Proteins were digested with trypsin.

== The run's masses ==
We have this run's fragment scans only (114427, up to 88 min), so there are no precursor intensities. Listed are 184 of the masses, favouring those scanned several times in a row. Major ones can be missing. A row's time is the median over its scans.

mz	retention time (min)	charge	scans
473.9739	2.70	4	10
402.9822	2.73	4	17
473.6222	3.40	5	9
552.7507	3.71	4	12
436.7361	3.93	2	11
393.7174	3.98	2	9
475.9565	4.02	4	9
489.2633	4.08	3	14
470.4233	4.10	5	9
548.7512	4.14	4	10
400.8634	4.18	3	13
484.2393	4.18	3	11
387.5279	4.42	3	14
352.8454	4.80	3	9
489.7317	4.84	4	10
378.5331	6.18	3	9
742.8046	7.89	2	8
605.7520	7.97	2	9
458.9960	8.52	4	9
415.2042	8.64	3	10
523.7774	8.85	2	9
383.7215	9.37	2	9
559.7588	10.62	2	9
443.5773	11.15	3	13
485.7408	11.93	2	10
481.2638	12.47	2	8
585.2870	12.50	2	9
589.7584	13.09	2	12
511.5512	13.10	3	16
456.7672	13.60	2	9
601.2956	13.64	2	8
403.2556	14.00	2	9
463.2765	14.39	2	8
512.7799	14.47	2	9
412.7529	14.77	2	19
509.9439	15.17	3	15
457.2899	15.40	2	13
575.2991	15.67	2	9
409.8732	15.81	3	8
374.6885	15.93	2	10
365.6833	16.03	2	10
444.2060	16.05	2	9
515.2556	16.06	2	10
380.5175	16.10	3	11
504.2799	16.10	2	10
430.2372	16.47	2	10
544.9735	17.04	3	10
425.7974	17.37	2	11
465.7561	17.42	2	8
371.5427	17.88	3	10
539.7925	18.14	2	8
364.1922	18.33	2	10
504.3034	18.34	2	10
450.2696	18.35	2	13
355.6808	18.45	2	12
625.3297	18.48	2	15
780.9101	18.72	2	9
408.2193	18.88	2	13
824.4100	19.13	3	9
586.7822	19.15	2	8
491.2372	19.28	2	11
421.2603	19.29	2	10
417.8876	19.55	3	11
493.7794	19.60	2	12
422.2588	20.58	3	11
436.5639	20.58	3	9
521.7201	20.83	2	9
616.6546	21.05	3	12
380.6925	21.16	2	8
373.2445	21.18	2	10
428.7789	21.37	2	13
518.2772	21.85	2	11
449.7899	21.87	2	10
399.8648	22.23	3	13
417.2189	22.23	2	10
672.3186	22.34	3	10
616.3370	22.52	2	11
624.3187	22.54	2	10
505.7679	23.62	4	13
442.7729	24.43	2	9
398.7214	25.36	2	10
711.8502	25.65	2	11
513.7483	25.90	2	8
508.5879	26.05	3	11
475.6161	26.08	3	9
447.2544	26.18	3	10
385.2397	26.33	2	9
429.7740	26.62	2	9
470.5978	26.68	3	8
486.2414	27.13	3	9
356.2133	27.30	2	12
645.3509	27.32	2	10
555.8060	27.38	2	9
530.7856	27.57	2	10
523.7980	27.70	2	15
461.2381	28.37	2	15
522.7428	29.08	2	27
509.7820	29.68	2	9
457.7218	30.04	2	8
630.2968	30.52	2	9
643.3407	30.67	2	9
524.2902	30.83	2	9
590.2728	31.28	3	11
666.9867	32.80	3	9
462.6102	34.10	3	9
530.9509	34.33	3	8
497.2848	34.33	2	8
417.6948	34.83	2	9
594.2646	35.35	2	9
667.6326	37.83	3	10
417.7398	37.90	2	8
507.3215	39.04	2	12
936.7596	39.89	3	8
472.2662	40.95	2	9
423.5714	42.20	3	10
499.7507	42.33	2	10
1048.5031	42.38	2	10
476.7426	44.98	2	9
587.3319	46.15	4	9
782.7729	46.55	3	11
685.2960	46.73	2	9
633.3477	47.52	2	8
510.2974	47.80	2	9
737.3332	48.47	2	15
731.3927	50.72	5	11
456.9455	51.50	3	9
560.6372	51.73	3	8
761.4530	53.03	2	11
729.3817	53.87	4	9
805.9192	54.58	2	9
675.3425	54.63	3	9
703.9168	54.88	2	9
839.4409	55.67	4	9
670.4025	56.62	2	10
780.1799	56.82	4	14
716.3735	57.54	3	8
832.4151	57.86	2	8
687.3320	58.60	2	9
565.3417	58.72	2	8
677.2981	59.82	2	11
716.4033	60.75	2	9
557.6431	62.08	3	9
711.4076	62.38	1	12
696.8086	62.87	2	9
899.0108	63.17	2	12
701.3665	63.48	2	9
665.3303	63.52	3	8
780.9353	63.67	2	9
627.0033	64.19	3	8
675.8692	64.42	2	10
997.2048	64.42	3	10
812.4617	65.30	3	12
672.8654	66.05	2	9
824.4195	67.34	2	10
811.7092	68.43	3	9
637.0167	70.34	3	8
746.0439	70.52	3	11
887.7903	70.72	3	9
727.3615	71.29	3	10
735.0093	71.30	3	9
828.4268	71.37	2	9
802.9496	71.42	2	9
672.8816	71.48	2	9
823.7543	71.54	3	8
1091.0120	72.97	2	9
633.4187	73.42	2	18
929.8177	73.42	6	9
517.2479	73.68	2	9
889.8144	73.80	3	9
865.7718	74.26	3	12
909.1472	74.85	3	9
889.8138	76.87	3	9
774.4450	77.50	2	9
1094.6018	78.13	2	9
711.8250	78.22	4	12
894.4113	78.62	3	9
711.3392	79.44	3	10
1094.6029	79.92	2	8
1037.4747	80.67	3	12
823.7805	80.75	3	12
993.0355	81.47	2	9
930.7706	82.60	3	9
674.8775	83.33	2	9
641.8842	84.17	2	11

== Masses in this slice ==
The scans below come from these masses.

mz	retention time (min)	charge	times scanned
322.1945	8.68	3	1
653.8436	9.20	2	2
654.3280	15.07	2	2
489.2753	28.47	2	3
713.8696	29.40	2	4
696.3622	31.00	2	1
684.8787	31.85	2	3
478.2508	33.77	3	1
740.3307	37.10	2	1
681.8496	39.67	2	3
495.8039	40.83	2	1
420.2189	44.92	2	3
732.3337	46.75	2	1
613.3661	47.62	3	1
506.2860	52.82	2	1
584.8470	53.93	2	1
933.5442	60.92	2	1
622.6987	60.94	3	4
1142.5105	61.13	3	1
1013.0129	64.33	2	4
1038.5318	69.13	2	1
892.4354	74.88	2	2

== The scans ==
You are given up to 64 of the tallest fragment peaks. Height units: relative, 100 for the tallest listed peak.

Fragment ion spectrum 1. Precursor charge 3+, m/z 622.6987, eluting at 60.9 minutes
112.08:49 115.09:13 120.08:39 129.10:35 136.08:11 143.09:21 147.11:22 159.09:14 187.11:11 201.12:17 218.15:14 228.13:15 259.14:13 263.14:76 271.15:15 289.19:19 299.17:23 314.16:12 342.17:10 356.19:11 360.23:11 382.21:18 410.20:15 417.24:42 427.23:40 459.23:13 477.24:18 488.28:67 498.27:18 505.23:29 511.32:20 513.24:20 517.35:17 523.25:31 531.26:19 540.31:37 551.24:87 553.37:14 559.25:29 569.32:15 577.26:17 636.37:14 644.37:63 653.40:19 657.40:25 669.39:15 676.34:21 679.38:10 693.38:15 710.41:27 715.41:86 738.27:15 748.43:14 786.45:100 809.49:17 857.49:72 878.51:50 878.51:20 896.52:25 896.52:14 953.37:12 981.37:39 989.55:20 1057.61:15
Leading candidate: LGANAILGVSLAAAK[+27.9949]AGAAAK (fairly high)
Fragment annotation: 147.11 (y1); 218.15 (y2); 289.19 (y3); 360.23 (y4); 417.24 (y5); 488.28 (y6); 644.37 (y7); 715.41 (y8); 786.45 (y9); 857.49 (y10); 1057.61 (y12); 356.19 (b4); 427.23 (b5); 540.31 (b6); 653.40 (b7); 710.41 (b8); 809.49 (b9); 896.52 (b10); 201.12 (y2-NH3); 410.20 (b5-NH3); 636.37 (b7-NH3); 878.51 (b10-H2O)

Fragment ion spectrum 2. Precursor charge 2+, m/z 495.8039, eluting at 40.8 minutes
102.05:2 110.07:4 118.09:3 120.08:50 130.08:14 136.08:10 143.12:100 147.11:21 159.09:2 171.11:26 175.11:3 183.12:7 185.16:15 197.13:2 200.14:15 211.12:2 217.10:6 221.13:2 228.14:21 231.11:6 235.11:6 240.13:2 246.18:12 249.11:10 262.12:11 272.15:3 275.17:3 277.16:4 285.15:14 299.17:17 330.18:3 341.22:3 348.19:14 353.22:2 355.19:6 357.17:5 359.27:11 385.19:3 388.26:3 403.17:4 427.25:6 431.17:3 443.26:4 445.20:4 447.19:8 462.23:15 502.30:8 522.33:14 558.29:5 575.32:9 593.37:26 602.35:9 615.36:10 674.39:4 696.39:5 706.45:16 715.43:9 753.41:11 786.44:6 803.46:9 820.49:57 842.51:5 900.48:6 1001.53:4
Leading candidate: AVNLAYLVK (fairly high); or AVNIAYLVK (very low)
Fragment annotation (best match): 147.11 (y1); 246.18 (y2); 359.27 (y3); 522.33 (y4); 593.37 (y5); 706.45 (y6); 820.49 (y7); 171.11 (b2); 285.15 (b3); 803.46 (y7-NH3); 143.12 (a2); 235.11 (AY internal); 277.16 (YL internal); 299.17 (NLA internal); 348.19 (LAY internal); 462.23 (NLAY internal); 136.08 (imm(Y))

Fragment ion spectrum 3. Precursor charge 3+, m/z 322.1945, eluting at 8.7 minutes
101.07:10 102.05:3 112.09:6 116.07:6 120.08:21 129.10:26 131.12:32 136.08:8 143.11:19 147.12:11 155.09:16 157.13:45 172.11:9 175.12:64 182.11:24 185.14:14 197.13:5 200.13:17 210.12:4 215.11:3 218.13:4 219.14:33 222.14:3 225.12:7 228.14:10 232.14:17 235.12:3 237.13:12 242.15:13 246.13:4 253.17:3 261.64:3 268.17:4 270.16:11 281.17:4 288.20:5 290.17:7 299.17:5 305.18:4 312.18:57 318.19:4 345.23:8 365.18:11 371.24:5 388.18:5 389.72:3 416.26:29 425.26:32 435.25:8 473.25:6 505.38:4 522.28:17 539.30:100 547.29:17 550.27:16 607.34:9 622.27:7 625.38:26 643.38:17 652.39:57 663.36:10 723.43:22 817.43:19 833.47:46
Leading candidate: LQALNIHR (high)
Fragment annotation: 175.12 (y1); 312.18 (y2); 425.26 (y3); 539.30 (y4); 270.16 (y4^2); 652.39 (y5); 723.43 (y6); 242.15 (b2); 522.28 (y4-NH3); 261.64 (y4-NH3^2); 318.19 (y5-NH3^2); 225.12 (b2-NH3); 299.17 (ALN internal); 101.07 (imm(Q)); 112.09 (imm(R-NH3))

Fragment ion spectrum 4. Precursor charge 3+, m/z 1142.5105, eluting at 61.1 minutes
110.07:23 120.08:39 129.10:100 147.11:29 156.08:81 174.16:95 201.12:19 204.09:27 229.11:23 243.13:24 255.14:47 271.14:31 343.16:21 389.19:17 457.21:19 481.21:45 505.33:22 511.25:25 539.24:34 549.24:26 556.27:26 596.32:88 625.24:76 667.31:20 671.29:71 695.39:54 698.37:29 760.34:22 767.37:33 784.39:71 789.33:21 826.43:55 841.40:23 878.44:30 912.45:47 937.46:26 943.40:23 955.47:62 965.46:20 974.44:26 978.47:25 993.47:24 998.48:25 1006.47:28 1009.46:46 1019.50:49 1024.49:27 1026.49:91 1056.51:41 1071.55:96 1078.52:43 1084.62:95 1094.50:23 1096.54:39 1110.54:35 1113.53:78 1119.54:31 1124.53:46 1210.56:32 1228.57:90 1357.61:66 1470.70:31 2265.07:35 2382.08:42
Leading candidate: VGGDNIDIGANPSAEDGDEELEDGTEMVNNIVH (fairly high)
Fragment annotation: 255.14 (y2); 596.32 (y5); 695.39 (y6); 826.43 (y7); 955.47 (y8); 1056.51 (y9); 1113.53 (y10); 1228.57 (y11); 1357.61 (y12); 1470.70 (y13); 556.27 (b6); 671.29 (b7); 784.39 (b8); 841.40 (b9); 912.45 (b10); 1026.49 (b11); 1210.56 (b13); 937.46 (y8-H2O); 539.24 (b6-NH3); 767.37 (b8-NH3); 1009.46 (b11-NH3); 129.10 (a2); 110.07 (imm(H))

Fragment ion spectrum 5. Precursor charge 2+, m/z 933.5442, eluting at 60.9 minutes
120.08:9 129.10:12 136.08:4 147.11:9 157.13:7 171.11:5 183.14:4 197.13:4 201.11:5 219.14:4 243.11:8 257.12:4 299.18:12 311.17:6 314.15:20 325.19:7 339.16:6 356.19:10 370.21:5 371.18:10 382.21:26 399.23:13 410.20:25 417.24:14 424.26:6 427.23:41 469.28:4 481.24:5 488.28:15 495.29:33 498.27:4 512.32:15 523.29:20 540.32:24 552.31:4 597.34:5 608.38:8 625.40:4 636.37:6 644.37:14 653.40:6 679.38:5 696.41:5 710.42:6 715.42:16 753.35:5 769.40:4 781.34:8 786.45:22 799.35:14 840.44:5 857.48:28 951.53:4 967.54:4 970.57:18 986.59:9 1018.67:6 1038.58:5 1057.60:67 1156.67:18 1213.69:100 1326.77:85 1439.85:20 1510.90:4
The same neutral mass as scan 1, in a different charge state and at about the same time. The peaks in common include that scan's b8, y5, y6, y7, y8, y9, y10 and y12.
Leading candidate: LGANAILGVSLAAAK[+27.9949]AGAAAK (fairly high)
Fragment annotation: 417.24 (y5); 488.28 (y6); 644.37 (y7); 715.42 (y8); 786.45 (y9); 857.48 (y10); 970.57 (y11); 1057.60 (y12); 1156.67 (y13); 1213.69 (y14); 1326.77 (y15); 1439.85 (y16); 1510.90 (y17); 171.11 (b2); 356.19 (b4); 427.23 (b5); 540.32 (b6); 653.40 (b7); 710.42 (b8); 339.16 (b4-NH3); 410.20 (b5-NH3); 523.29 (b6-NH3); 636.37 (b7-NH3); 625.40 (a7); 243.11 (GAN internal); 257.12 (ANA internal); 314.15 (GANA internal); 370.21 (ANAI internal)

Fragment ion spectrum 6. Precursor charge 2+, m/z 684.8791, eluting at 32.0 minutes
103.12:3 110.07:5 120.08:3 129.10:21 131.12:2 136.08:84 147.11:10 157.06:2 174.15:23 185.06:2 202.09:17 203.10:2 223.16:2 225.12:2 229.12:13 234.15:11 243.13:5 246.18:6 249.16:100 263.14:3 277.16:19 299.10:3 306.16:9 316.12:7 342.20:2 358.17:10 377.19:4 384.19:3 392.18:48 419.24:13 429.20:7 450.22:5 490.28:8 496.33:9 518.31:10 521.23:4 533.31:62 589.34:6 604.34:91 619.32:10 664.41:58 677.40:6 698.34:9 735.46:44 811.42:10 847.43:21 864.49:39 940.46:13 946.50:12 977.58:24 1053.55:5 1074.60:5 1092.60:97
Leading candidate: YIDLEAPAHIVK (high)
Fragment annotation: 147.11 (y1); 246.18 (y2); 496.33 (y4); 664.41 (y6); 735.46 (y7); 864.49 (y8); 977.58 (y9); 1092.60 (y10); 277.16 (b2); 392.18 (b3); 129.10 (y1-H2O); 1074.60 (y10-H2O); 249.16 (a2); 225.12 (LE-H2O internal); 229.12 (ID internal); 243.13 (LE internal); 306.16 (PAH internal); 342.20 (IDL internal); 377.19 (APAH internal); 419.24 (PAHI internal); 429.20 (DLEA internal); 518.31 (PAHIV internal); 110.07 (imm(H)); 136.08 (imm(Y))

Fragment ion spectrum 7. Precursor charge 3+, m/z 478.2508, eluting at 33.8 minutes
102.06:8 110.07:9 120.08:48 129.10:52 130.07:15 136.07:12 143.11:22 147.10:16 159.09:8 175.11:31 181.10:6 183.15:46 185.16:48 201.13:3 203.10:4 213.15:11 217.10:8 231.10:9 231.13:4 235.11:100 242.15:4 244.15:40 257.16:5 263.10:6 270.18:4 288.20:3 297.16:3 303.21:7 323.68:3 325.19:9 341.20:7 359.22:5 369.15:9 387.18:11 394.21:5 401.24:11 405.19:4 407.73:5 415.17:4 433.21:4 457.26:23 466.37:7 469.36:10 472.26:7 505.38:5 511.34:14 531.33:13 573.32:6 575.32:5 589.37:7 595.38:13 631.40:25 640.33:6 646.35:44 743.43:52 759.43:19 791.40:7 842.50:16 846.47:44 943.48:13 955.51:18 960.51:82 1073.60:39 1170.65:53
Leading candidate: DFPLNSIDEVKR (high)
Fragment annotation: 303.21 (y2); 531.33 (y4); 646.35 (y5); 323.68 (y5^2); 759.43 (y6); 846.47 (y7); 960.51 (y8); 1073.60 (y9); 1170.65 (y10); 263.10 (b2); 257.16 (y4-H2O^2); 943.48 (y8-NH3); 235.11 (a2); 325.19 (PLN internal); 472.26 (FPLN internal); 640.33 (PLNSID internal); 102.06 (imm(E)); 120.08 (imm(F))

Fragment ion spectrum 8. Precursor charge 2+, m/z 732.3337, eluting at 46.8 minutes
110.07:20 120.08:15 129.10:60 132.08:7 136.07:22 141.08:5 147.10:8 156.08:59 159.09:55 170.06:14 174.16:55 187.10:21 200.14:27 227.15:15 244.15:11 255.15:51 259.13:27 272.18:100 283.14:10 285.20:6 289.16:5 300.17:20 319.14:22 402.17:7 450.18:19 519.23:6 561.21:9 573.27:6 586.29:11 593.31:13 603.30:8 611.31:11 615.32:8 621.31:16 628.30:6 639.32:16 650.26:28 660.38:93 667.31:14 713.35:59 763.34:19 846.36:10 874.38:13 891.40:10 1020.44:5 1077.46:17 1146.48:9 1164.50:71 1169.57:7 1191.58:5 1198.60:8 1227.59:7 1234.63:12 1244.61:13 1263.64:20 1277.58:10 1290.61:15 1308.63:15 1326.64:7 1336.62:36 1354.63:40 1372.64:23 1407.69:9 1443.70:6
Leading candidate: WLSGEQLAEMYH (high)
Fragment annotation: 319.14 (y2); 450.18 (y3); 650.26 (y5); 763.34 (y6); 891.40 (y7); 1020.44 (y8); 1077.46 (y9); 1164.50 (y10); 1277.58 (y11); 300.17 (b2); 573.27 (b5); 561.21 (y4-H2O); 874.38 (y7-NH3); 1146.48 (y10-H2O); 272.18 (a2); 110.07 (imm(H)); 136.07 (imm(Y)); 159.09 (imm(W))

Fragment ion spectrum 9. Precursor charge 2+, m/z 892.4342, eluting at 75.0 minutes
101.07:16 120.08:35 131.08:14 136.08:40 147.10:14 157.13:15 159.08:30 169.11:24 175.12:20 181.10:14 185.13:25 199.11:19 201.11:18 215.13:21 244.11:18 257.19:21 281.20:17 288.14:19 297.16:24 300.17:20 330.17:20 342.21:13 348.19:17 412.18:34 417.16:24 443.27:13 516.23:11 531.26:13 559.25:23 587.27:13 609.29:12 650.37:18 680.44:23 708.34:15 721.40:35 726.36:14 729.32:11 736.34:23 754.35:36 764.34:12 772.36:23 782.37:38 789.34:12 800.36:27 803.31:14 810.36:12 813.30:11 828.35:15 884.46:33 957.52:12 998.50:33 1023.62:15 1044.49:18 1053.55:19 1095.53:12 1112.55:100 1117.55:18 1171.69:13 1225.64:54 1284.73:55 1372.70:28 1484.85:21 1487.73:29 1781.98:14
Leading candidate: PAQDFINNYASFLQR (fairly high)
Fragment annotation: 175.12 (y1); 650.37 (y5); 721.40 (y6); 884.46 (y7); 998.50 (y8); 1112.55 (y9); 1225.64 (y10); 1372.70 (y11); 1487.73 (y12); 297.16 (b3); 412.18 (b4); 559.25 (b5); 1095.53 (y9-NH3); 531.26 (a5); 348.19 (SFL internal); 101.07 (imm(Q)); 120.08 (imm(F)); 136.08 (imm(Y))

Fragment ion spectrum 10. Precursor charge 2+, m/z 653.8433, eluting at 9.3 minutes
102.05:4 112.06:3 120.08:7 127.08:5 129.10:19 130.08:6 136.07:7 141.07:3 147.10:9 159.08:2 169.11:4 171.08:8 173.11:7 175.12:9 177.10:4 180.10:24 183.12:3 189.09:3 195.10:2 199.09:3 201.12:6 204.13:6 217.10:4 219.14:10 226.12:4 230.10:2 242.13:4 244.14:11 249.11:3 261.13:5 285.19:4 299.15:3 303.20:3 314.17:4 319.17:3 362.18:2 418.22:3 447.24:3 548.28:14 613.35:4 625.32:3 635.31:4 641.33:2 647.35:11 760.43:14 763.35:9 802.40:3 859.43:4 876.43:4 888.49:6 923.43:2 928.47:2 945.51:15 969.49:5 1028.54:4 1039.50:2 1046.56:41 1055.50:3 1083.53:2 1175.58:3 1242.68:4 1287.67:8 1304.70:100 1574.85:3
Leading candidate: IM[+15.9949]TGQLVTQSGR (high)
Fragment annotation: 175.12 (y1); 319.17 (y3); 447.24 (y4); 548.28 (y5); 647.35 (y6); 760.43 (y7); 888.49 (y8); 945.51 (y9); 1046.56 (y10); 261.13 (b2); 362.18 (b3); 1028.54 (y10-H2O); 1175.58 (y11-H2O)

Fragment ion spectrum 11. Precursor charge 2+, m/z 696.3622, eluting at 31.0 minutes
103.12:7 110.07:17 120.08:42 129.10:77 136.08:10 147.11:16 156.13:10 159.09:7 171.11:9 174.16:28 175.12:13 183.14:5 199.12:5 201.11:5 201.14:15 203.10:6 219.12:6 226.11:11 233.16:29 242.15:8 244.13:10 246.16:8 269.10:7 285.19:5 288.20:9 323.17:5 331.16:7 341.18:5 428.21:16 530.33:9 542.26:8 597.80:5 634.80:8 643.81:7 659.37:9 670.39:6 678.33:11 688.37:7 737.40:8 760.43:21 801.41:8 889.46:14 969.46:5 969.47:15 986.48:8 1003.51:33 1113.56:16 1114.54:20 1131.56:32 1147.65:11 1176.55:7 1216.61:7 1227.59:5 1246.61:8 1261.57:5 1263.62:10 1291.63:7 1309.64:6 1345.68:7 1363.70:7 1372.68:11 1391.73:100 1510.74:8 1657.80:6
Leading candidate: FIQNETELELR (high)
Fragment annotation: 175.12 (y1); 288.20 (y2); 530.33 (y4); 659.37 (y5); 760.43 (y6); 889.46 (y7); 1003.51 (y8); 1131.56 (y9); 986.48 (y8-NH3); 1113.56 (y9-H2O); 1114.54 (y9-NH3); 233.16 (a2); 120.08 (imm(F))

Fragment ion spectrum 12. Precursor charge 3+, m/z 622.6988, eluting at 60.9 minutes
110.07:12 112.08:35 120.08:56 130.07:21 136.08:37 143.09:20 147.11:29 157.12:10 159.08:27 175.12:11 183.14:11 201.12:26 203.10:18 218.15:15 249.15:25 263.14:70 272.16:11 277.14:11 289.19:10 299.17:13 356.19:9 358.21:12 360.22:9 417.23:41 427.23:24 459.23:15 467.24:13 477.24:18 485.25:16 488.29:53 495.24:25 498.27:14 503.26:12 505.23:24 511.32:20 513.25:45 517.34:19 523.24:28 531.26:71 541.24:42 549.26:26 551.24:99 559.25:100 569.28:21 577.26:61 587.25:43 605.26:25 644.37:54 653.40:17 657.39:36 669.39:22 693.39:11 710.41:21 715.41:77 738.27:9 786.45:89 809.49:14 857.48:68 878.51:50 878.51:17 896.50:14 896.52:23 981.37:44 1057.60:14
The same precursor as scan 1 and at about the same time. Recurring here: scan 1's y3, y4, y6, y7, y8, y9, y10 and y12.
Leading candidate: LGANAILGVSLAAAK[+27.9949]AGAAAK (fairly high)
Fragment annotation: 147.11 (y1); 218.15 (y2); 289.19 (y3); 360.22 (y4); 488.29 (y6); 644.37 (y7); 715.41 (y8); 358.21 (y8^2); 786.45 (y9); 857.48 (y10); 1057.60 (y12); 356.19 (b4); 427.23 (b5); 653.40 (b7); 710.41 (b8); 809.49 (b9); 896.52 (b10); 201.12 (y2-NH3); 272.16 (y3-NH3); 693.39 (b8-NH3); 878.51 (b10-H2O); 299.17 (NAI internal)

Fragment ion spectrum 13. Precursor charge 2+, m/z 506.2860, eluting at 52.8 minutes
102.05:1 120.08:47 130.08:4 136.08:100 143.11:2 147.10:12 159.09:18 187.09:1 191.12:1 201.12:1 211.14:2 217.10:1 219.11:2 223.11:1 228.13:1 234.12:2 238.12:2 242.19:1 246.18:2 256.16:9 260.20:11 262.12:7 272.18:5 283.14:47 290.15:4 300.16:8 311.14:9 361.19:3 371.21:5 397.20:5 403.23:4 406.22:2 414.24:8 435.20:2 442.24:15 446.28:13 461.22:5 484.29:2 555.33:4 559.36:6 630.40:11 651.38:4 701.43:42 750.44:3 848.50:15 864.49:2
Leading candidate: YFAALWIK (high)
Fragment annotation: 260.20 (y2); 446.28 (y3); 559.36 (y4); 630.40 (y5); 701.43 (y6); 848.50 (y7); 311.14 (b2); 242.19 (y2-H2O); 435.20 (b4-H2O); 283.14 (a2); 191.12 (FA-CO internal); 219.11 (FA internal); 256.16 (AAL internal); 290.15 (FAA internal); 371.21 (ALW internal); 403.23 (FAAL internal); 442.24 (AALW internal); 484.29 (ALWI internal); 120.08 (imm(F)); 136.08 (imm(Y)); 159.09 (imm(W))

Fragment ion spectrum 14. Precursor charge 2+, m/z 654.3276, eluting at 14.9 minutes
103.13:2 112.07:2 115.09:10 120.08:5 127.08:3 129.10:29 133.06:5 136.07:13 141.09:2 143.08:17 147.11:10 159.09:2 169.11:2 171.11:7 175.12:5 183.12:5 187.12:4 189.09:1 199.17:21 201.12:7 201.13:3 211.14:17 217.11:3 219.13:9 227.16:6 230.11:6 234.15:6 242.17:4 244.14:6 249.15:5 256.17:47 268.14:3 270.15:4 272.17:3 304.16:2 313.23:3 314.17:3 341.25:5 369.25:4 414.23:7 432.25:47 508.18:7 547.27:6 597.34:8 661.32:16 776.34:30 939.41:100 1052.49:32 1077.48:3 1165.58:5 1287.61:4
Leading candidate: AALIYDNDPTSK (high)
Fragment annotation: 234.15 (y2); 432.25 (y4); 547.27 (y5); 661.32 (y6); 776.34 (y7); 939.41 (y8); 1052.49 (y9); 1165.58 (y10); 256.17 (b3); 369.25 (b4); 414.23 (y4-H2O); 115.09 (a2); 189.09 (TS internal); 136.07 (imm(Y))

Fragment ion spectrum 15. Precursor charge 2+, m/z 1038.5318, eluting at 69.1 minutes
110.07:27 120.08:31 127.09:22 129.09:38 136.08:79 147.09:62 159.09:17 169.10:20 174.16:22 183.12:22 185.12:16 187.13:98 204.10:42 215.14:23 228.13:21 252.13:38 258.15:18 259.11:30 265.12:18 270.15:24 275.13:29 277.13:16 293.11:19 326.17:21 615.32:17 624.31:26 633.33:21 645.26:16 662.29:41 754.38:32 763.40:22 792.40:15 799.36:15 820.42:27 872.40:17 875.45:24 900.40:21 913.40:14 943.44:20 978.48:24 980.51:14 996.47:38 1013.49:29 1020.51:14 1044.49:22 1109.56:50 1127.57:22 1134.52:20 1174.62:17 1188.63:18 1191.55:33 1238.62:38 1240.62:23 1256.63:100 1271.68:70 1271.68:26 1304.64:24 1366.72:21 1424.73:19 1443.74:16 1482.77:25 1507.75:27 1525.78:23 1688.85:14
Leading candidate: EYLNLPEHIFPATYLAGQ (high)
Fragment annotation: 204.10 (y2); 275.13 (y3); 820.42 (y8); 1443.74 (y13); 293.11 (b2); 633.33 (b5); 996.47 (b8); 1109.56 (b9); 1256.63 (b10); 1424.73 (b12); 1525.78 (b13); 763.40 (b13^2); 1688.85 (b14); 615.32 (b5-H2O); 978.48 (b8-H2O); 1238.62 (b10-H2O); 1507.75 (b13-H2O); 754.38 (b13-H2O^2); 265.12 (a2); 252.13 (PAT-H2O internal); 270.15 (PAT internal); 624.31 (PEHIF internal); 110.07 (imm(H)); 120.08 (imm(F)); 136.08 (imm(Y))

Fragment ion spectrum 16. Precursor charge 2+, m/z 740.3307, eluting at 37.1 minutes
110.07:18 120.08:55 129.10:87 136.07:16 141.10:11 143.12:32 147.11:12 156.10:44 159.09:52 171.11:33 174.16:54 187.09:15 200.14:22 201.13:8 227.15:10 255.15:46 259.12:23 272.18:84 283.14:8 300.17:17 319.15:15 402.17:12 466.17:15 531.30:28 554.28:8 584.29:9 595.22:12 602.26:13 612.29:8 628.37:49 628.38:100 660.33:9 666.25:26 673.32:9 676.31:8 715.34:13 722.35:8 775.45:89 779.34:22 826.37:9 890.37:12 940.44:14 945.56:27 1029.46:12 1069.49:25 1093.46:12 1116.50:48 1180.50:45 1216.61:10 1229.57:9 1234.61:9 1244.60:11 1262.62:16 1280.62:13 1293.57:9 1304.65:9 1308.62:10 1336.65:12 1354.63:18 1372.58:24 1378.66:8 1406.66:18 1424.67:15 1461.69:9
Against scan 8, this peptide measures about 15.99 Da heavier. Recurring here: scan 8's b2 and y2. Shifted by that mass: scan 8's y3 to 466.17, y5 to 666.25, y6 to 779.34, y9 to 1093.46, y10 to 1180.50.
Leading candidate: WLSGEQLAEM[+15.9949]YH (high)
Fragment annotation: 319.15 (y2); 466.17 (y3); 595.22 (y4); 666.25 (y5); 779.34 (y6); 1093.46 (y9); 1180.50 (y10); 1293.57 (y11); 300.17 (b2); 602.26 (y5-CH4SO); 715.34 (y6-CH4SO); 890.37 (y7-NH3); 1029.46 (y9-CH4SO); 1116.50 (y10-CH4SO); 272.18 (a2); 110.07 (imm(H)); 159.09 (imm(W))

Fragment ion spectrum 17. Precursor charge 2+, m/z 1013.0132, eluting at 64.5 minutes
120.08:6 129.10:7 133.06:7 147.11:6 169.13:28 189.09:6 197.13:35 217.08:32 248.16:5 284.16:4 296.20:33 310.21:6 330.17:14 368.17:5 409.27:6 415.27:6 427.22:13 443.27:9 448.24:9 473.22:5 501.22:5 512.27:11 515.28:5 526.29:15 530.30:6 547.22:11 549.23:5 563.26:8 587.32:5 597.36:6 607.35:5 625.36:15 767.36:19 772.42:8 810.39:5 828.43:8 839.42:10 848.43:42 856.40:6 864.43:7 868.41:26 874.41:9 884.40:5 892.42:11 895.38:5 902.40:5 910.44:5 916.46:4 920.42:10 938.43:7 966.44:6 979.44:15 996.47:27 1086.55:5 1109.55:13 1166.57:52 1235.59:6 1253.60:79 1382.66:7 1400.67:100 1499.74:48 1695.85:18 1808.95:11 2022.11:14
Leading candidate: SELPVVFSGIQTGFDEATK (high)
Fragment annotation: 147.11 (y1); 248.16 (y2); 448.24 (y4); 563.26 (y5); 767.36 (y7); 868.41 (y8); 996.47 (y9); 1109.55 (y10); 1166.57 (y11); 1253.60 (y12); 1400.67 (y13); 1499.74 (y14); 1695.85 (y16); 848.43 (y16^2); 1808.95 (y17); 217.08 (b2); 330.17 (b3); 427.22 (b4); 526.29 (b5); 625.36 (b6); 772.42 (b7); 129.10 (y1-H2O); 979.44 (y9-NH3); 1235.59 (y12-H2O); 1382.66 (y13-H2O); 839.42 (y16-H2O^2); 607.35 (b6-H2O); 189.09 (a2); 597.36 (a6); 197.13 (PV internal); 296.20 (PVV internal); 310.21 (LPV internal); 443.27 (PVVF internal); 530.30 (PVVFS internal); 587.32 (PVVFSG internal); 120.08 (imm(F))

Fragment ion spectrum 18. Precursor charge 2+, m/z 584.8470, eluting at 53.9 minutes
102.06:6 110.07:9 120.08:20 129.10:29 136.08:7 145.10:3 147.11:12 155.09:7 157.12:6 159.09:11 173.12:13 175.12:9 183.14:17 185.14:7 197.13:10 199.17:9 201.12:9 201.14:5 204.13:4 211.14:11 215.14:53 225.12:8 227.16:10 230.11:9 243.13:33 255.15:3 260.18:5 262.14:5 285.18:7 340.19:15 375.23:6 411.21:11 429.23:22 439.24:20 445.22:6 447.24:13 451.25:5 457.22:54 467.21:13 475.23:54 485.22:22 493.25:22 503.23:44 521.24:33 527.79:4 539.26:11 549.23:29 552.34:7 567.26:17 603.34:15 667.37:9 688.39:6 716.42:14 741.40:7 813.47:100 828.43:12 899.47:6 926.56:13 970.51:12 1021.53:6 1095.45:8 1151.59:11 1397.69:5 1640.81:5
Leading candidate: EILPLEVIDK (high)
Fragment annotation: 147.11 (y1); 262.14 (y2); 375.23 (y3); 603.34 (y5); 716.42 (y6); 813.47 (y7); 926.56 (y8); 243.13 (b2); 225.12 (b2-H2O); 102.06 (a1); 215.14 (a2); 340.19 (PLE internal); 552.34 (PLEVI internal); 667.37 (PLEVID internal)

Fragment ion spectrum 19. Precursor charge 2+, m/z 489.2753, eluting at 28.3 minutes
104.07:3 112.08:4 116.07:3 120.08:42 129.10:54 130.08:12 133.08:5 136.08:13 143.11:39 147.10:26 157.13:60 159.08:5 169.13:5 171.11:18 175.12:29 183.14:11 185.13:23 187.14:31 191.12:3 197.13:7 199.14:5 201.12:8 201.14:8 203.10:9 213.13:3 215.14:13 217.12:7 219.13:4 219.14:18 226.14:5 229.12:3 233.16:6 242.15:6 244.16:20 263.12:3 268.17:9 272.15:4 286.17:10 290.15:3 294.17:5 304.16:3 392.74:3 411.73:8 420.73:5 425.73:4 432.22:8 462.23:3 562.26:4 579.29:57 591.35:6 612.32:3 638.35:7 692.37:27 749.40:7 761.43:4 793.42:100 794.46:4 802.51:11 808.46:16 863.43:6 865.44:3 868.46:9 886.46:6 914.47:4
Leading candidate: AITIFQER (high)
Fragment annotation: 175.12 (y1); 304.16 (y2); 432.22 (y3); 579.29 (y4); 290.15 (y4^2); 692.37 (y5); 793.42 (y6); 185.13 (b2); 562.26 (y4-NH3); 268.17 (b3-H2O); 157.13 (a2); 197.13 (IT-H2O internal); 215.14 (IT internal); 120.08 (imm(F))

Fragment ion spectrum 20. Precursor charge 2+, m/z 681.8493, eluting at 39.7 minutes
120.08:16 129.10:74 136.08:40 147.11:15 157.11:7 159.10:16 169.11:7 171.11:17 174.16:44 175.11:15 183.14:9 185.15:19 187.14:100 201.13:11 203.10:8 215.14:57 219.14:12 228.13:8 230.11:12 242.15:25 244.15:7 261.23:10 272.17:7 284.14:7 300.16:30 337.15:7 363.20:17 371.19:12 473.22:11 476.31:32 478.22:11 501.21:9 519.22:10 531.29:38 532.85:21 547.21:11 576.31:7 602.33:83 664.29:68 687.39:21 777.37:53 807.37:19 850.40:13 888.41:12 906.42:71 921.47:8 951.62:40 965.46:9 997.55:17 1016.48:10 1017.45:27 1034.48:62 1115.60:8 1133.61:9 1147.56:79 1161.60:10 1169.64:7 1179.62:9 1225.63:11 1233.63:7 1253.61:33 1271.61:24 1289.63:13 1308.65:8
Leading candidate: TILQELGEDTSR with an M+1 precursor (high)
Fragment annotation: 363.20 (y3); 664.29 (y6); 777.37 (y7); 906.42 (y8); 1034.48 (y9); 1147.56 (y10); 215.14 (b2); 888.41 (y8-H2O); 1017.45 (y9-NH3); 300.16 (ELG internal); 371.19 (LQE internal)

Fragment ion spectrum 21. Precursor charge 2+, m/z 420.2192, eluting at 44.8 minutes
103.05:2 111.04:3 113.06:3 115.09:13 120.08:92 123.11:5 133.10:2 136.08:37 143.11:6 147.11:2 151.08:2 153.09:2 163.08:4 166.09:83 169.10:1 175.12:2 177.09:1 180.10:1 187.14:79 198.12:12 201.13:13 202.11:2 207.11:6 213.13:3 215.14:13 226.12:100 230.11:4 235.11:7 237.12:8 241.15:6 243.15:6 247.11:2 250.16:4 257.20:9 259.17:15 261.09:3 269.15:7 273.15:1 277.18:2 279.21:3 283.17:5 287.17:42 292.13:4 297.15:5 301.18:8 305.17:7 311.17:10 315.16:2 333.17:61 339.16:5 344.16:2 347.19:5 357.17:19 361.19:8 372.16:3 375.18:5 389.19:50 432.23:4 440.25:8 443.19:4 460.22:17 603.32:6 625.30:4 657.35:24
Leading candidate: TLPQYAF (fairly high)
Fragment annotation: 166.09 (y1); 237.12 (y2); 625.30 (y5); 215.14 (b2); 440.25 (b4); 603.32 (b5); 187.14 (a2); 389.19 (PQY internal); 460.22 (PQYA internal); 120.08 (imm(F)); 136.08 (imm(Y))

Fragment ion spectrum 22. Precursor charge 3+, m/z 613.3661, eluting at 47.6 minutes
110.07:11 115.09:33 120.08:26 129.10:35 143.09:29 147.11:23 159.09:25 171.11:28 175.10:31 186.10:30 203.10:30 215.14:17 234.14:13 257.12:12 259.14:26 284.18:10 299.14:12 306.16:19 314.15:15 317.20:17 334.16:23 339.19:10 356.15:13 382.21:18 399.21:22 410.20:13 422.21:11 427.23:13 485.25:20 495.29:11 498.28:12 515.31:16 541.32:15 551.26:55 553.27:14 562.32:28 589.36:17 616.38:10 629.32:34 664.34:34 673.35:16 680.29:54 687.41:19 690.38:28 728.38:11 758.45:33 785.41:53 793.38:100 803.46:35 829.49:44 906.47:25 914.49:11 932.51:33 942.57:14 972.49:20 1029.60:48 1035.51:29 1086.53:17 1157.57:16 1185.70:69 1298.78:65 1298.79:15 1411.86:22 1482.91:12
Against scan 5, this peptide measures about 28.00 Da lighter. The peaks in common include scan 5's b2 and b5. Moved by the same mass: scan 5's y7 to 616.38, y8 to 687.41, y9 to 758.45, y10 to 829.49, y11 to 942.57.
Leading candidate: LGANAILGVSLAAAKAGAAAK (high)
Fragment annotation: 147.11 (y1); 616.38 (y7); 687.41 (y8); 758.45 (y9); 829.49 (y10); 942.57 (y11); 1029.60 (y12); 515.31 (y12^2); 1185.70 (y14); 1298.78 (y15); 1411.86 (y16); 1482.91 (y17); 171.11 (b2); 427.23 (b5); 410.20 (b5-NH3); 257.12 (ANA internal); 314.15 (GANA internal)

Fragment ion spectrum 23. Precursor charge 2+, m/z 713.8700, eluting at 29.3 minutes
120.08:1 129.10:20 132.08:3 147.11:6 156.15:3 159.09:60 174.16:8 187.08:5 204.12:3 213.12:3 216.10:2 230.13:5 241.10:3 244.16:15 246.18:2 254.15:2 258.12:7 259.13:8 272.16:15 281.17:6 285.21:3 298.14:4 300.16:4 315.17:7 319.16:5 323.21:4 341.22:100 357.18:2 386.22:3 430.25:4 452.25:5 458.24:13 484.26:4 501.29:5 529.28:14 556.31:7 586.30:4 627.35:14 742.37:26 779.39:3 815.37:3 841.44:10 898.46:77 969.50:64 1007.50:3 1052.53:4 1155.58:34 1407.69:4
Leading candidate: TGIWAGVDASQPPK (high)
Fragment annotation: 147.11 (y1); 244.16 (y2); 341.22 (y3); 556.31 (y5); 627.35 (y6); 742.37 (y7); 841.44 (y8); 898.46 (y9); 969.50 (y10); 1155.58 (y11); 272.16 (b3); 458.24 (b4); 529.28 (b5); 586.30 (b6); 129.10 (y1-H2O); 323.21 (y3-H2O); 452.25 (y4-NH3); 254.15 (b3-H2O); 216.10 (SQ internal); 230.13 (WA-CO internal); 258.12 (WA internal); 159.09 (imm(W))

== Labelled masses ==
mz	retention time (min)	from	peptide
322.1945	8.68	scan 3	LQALNIHR
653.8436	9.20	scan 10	IM[+15.9949]TGQLVTQSGR
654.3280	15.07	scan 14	AALIYDNDPTSK
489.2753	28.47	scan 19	AITIFQER
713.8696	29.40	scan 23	TGIWAGVDASQPPK
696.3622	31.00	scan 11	FIQNETELELR
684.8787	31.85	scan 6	YIDLEAPAHIVK
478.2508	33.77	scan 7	DFPLNSIDEVKR
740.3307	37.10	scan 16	WLSGEQLAEM[+15.9949]YH
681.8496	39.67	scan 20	TILQELGEDTSR with an M+1 precursor
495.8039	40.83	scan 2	AVNLAYLVK
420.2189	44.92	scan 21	TLPQYAF
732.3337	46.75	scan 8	WLSGEQLAEMYH
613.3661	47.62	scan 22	LGANAILGVSLAAAKAGAAAK
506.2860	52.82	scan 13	YFAALWIK
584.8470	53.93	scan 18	EILPLEVIDK
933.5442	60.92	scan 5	LGANAILGVSLAAAK[+27.9949]AGAAAK
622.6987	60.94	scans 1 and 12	LGANAILGVSLAAAK[+27.9949]AGAAAK
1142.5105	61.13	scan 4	VGGDNIDIGANPSAEDGDEELEDGTEMVNNIVH
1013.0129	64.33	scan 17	SELPVVFSGIQTGFDEATK
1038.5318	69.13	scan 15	EYLNLPEHIFPATYLAGQ
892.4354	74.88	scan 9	PAQDFINNYASFLQR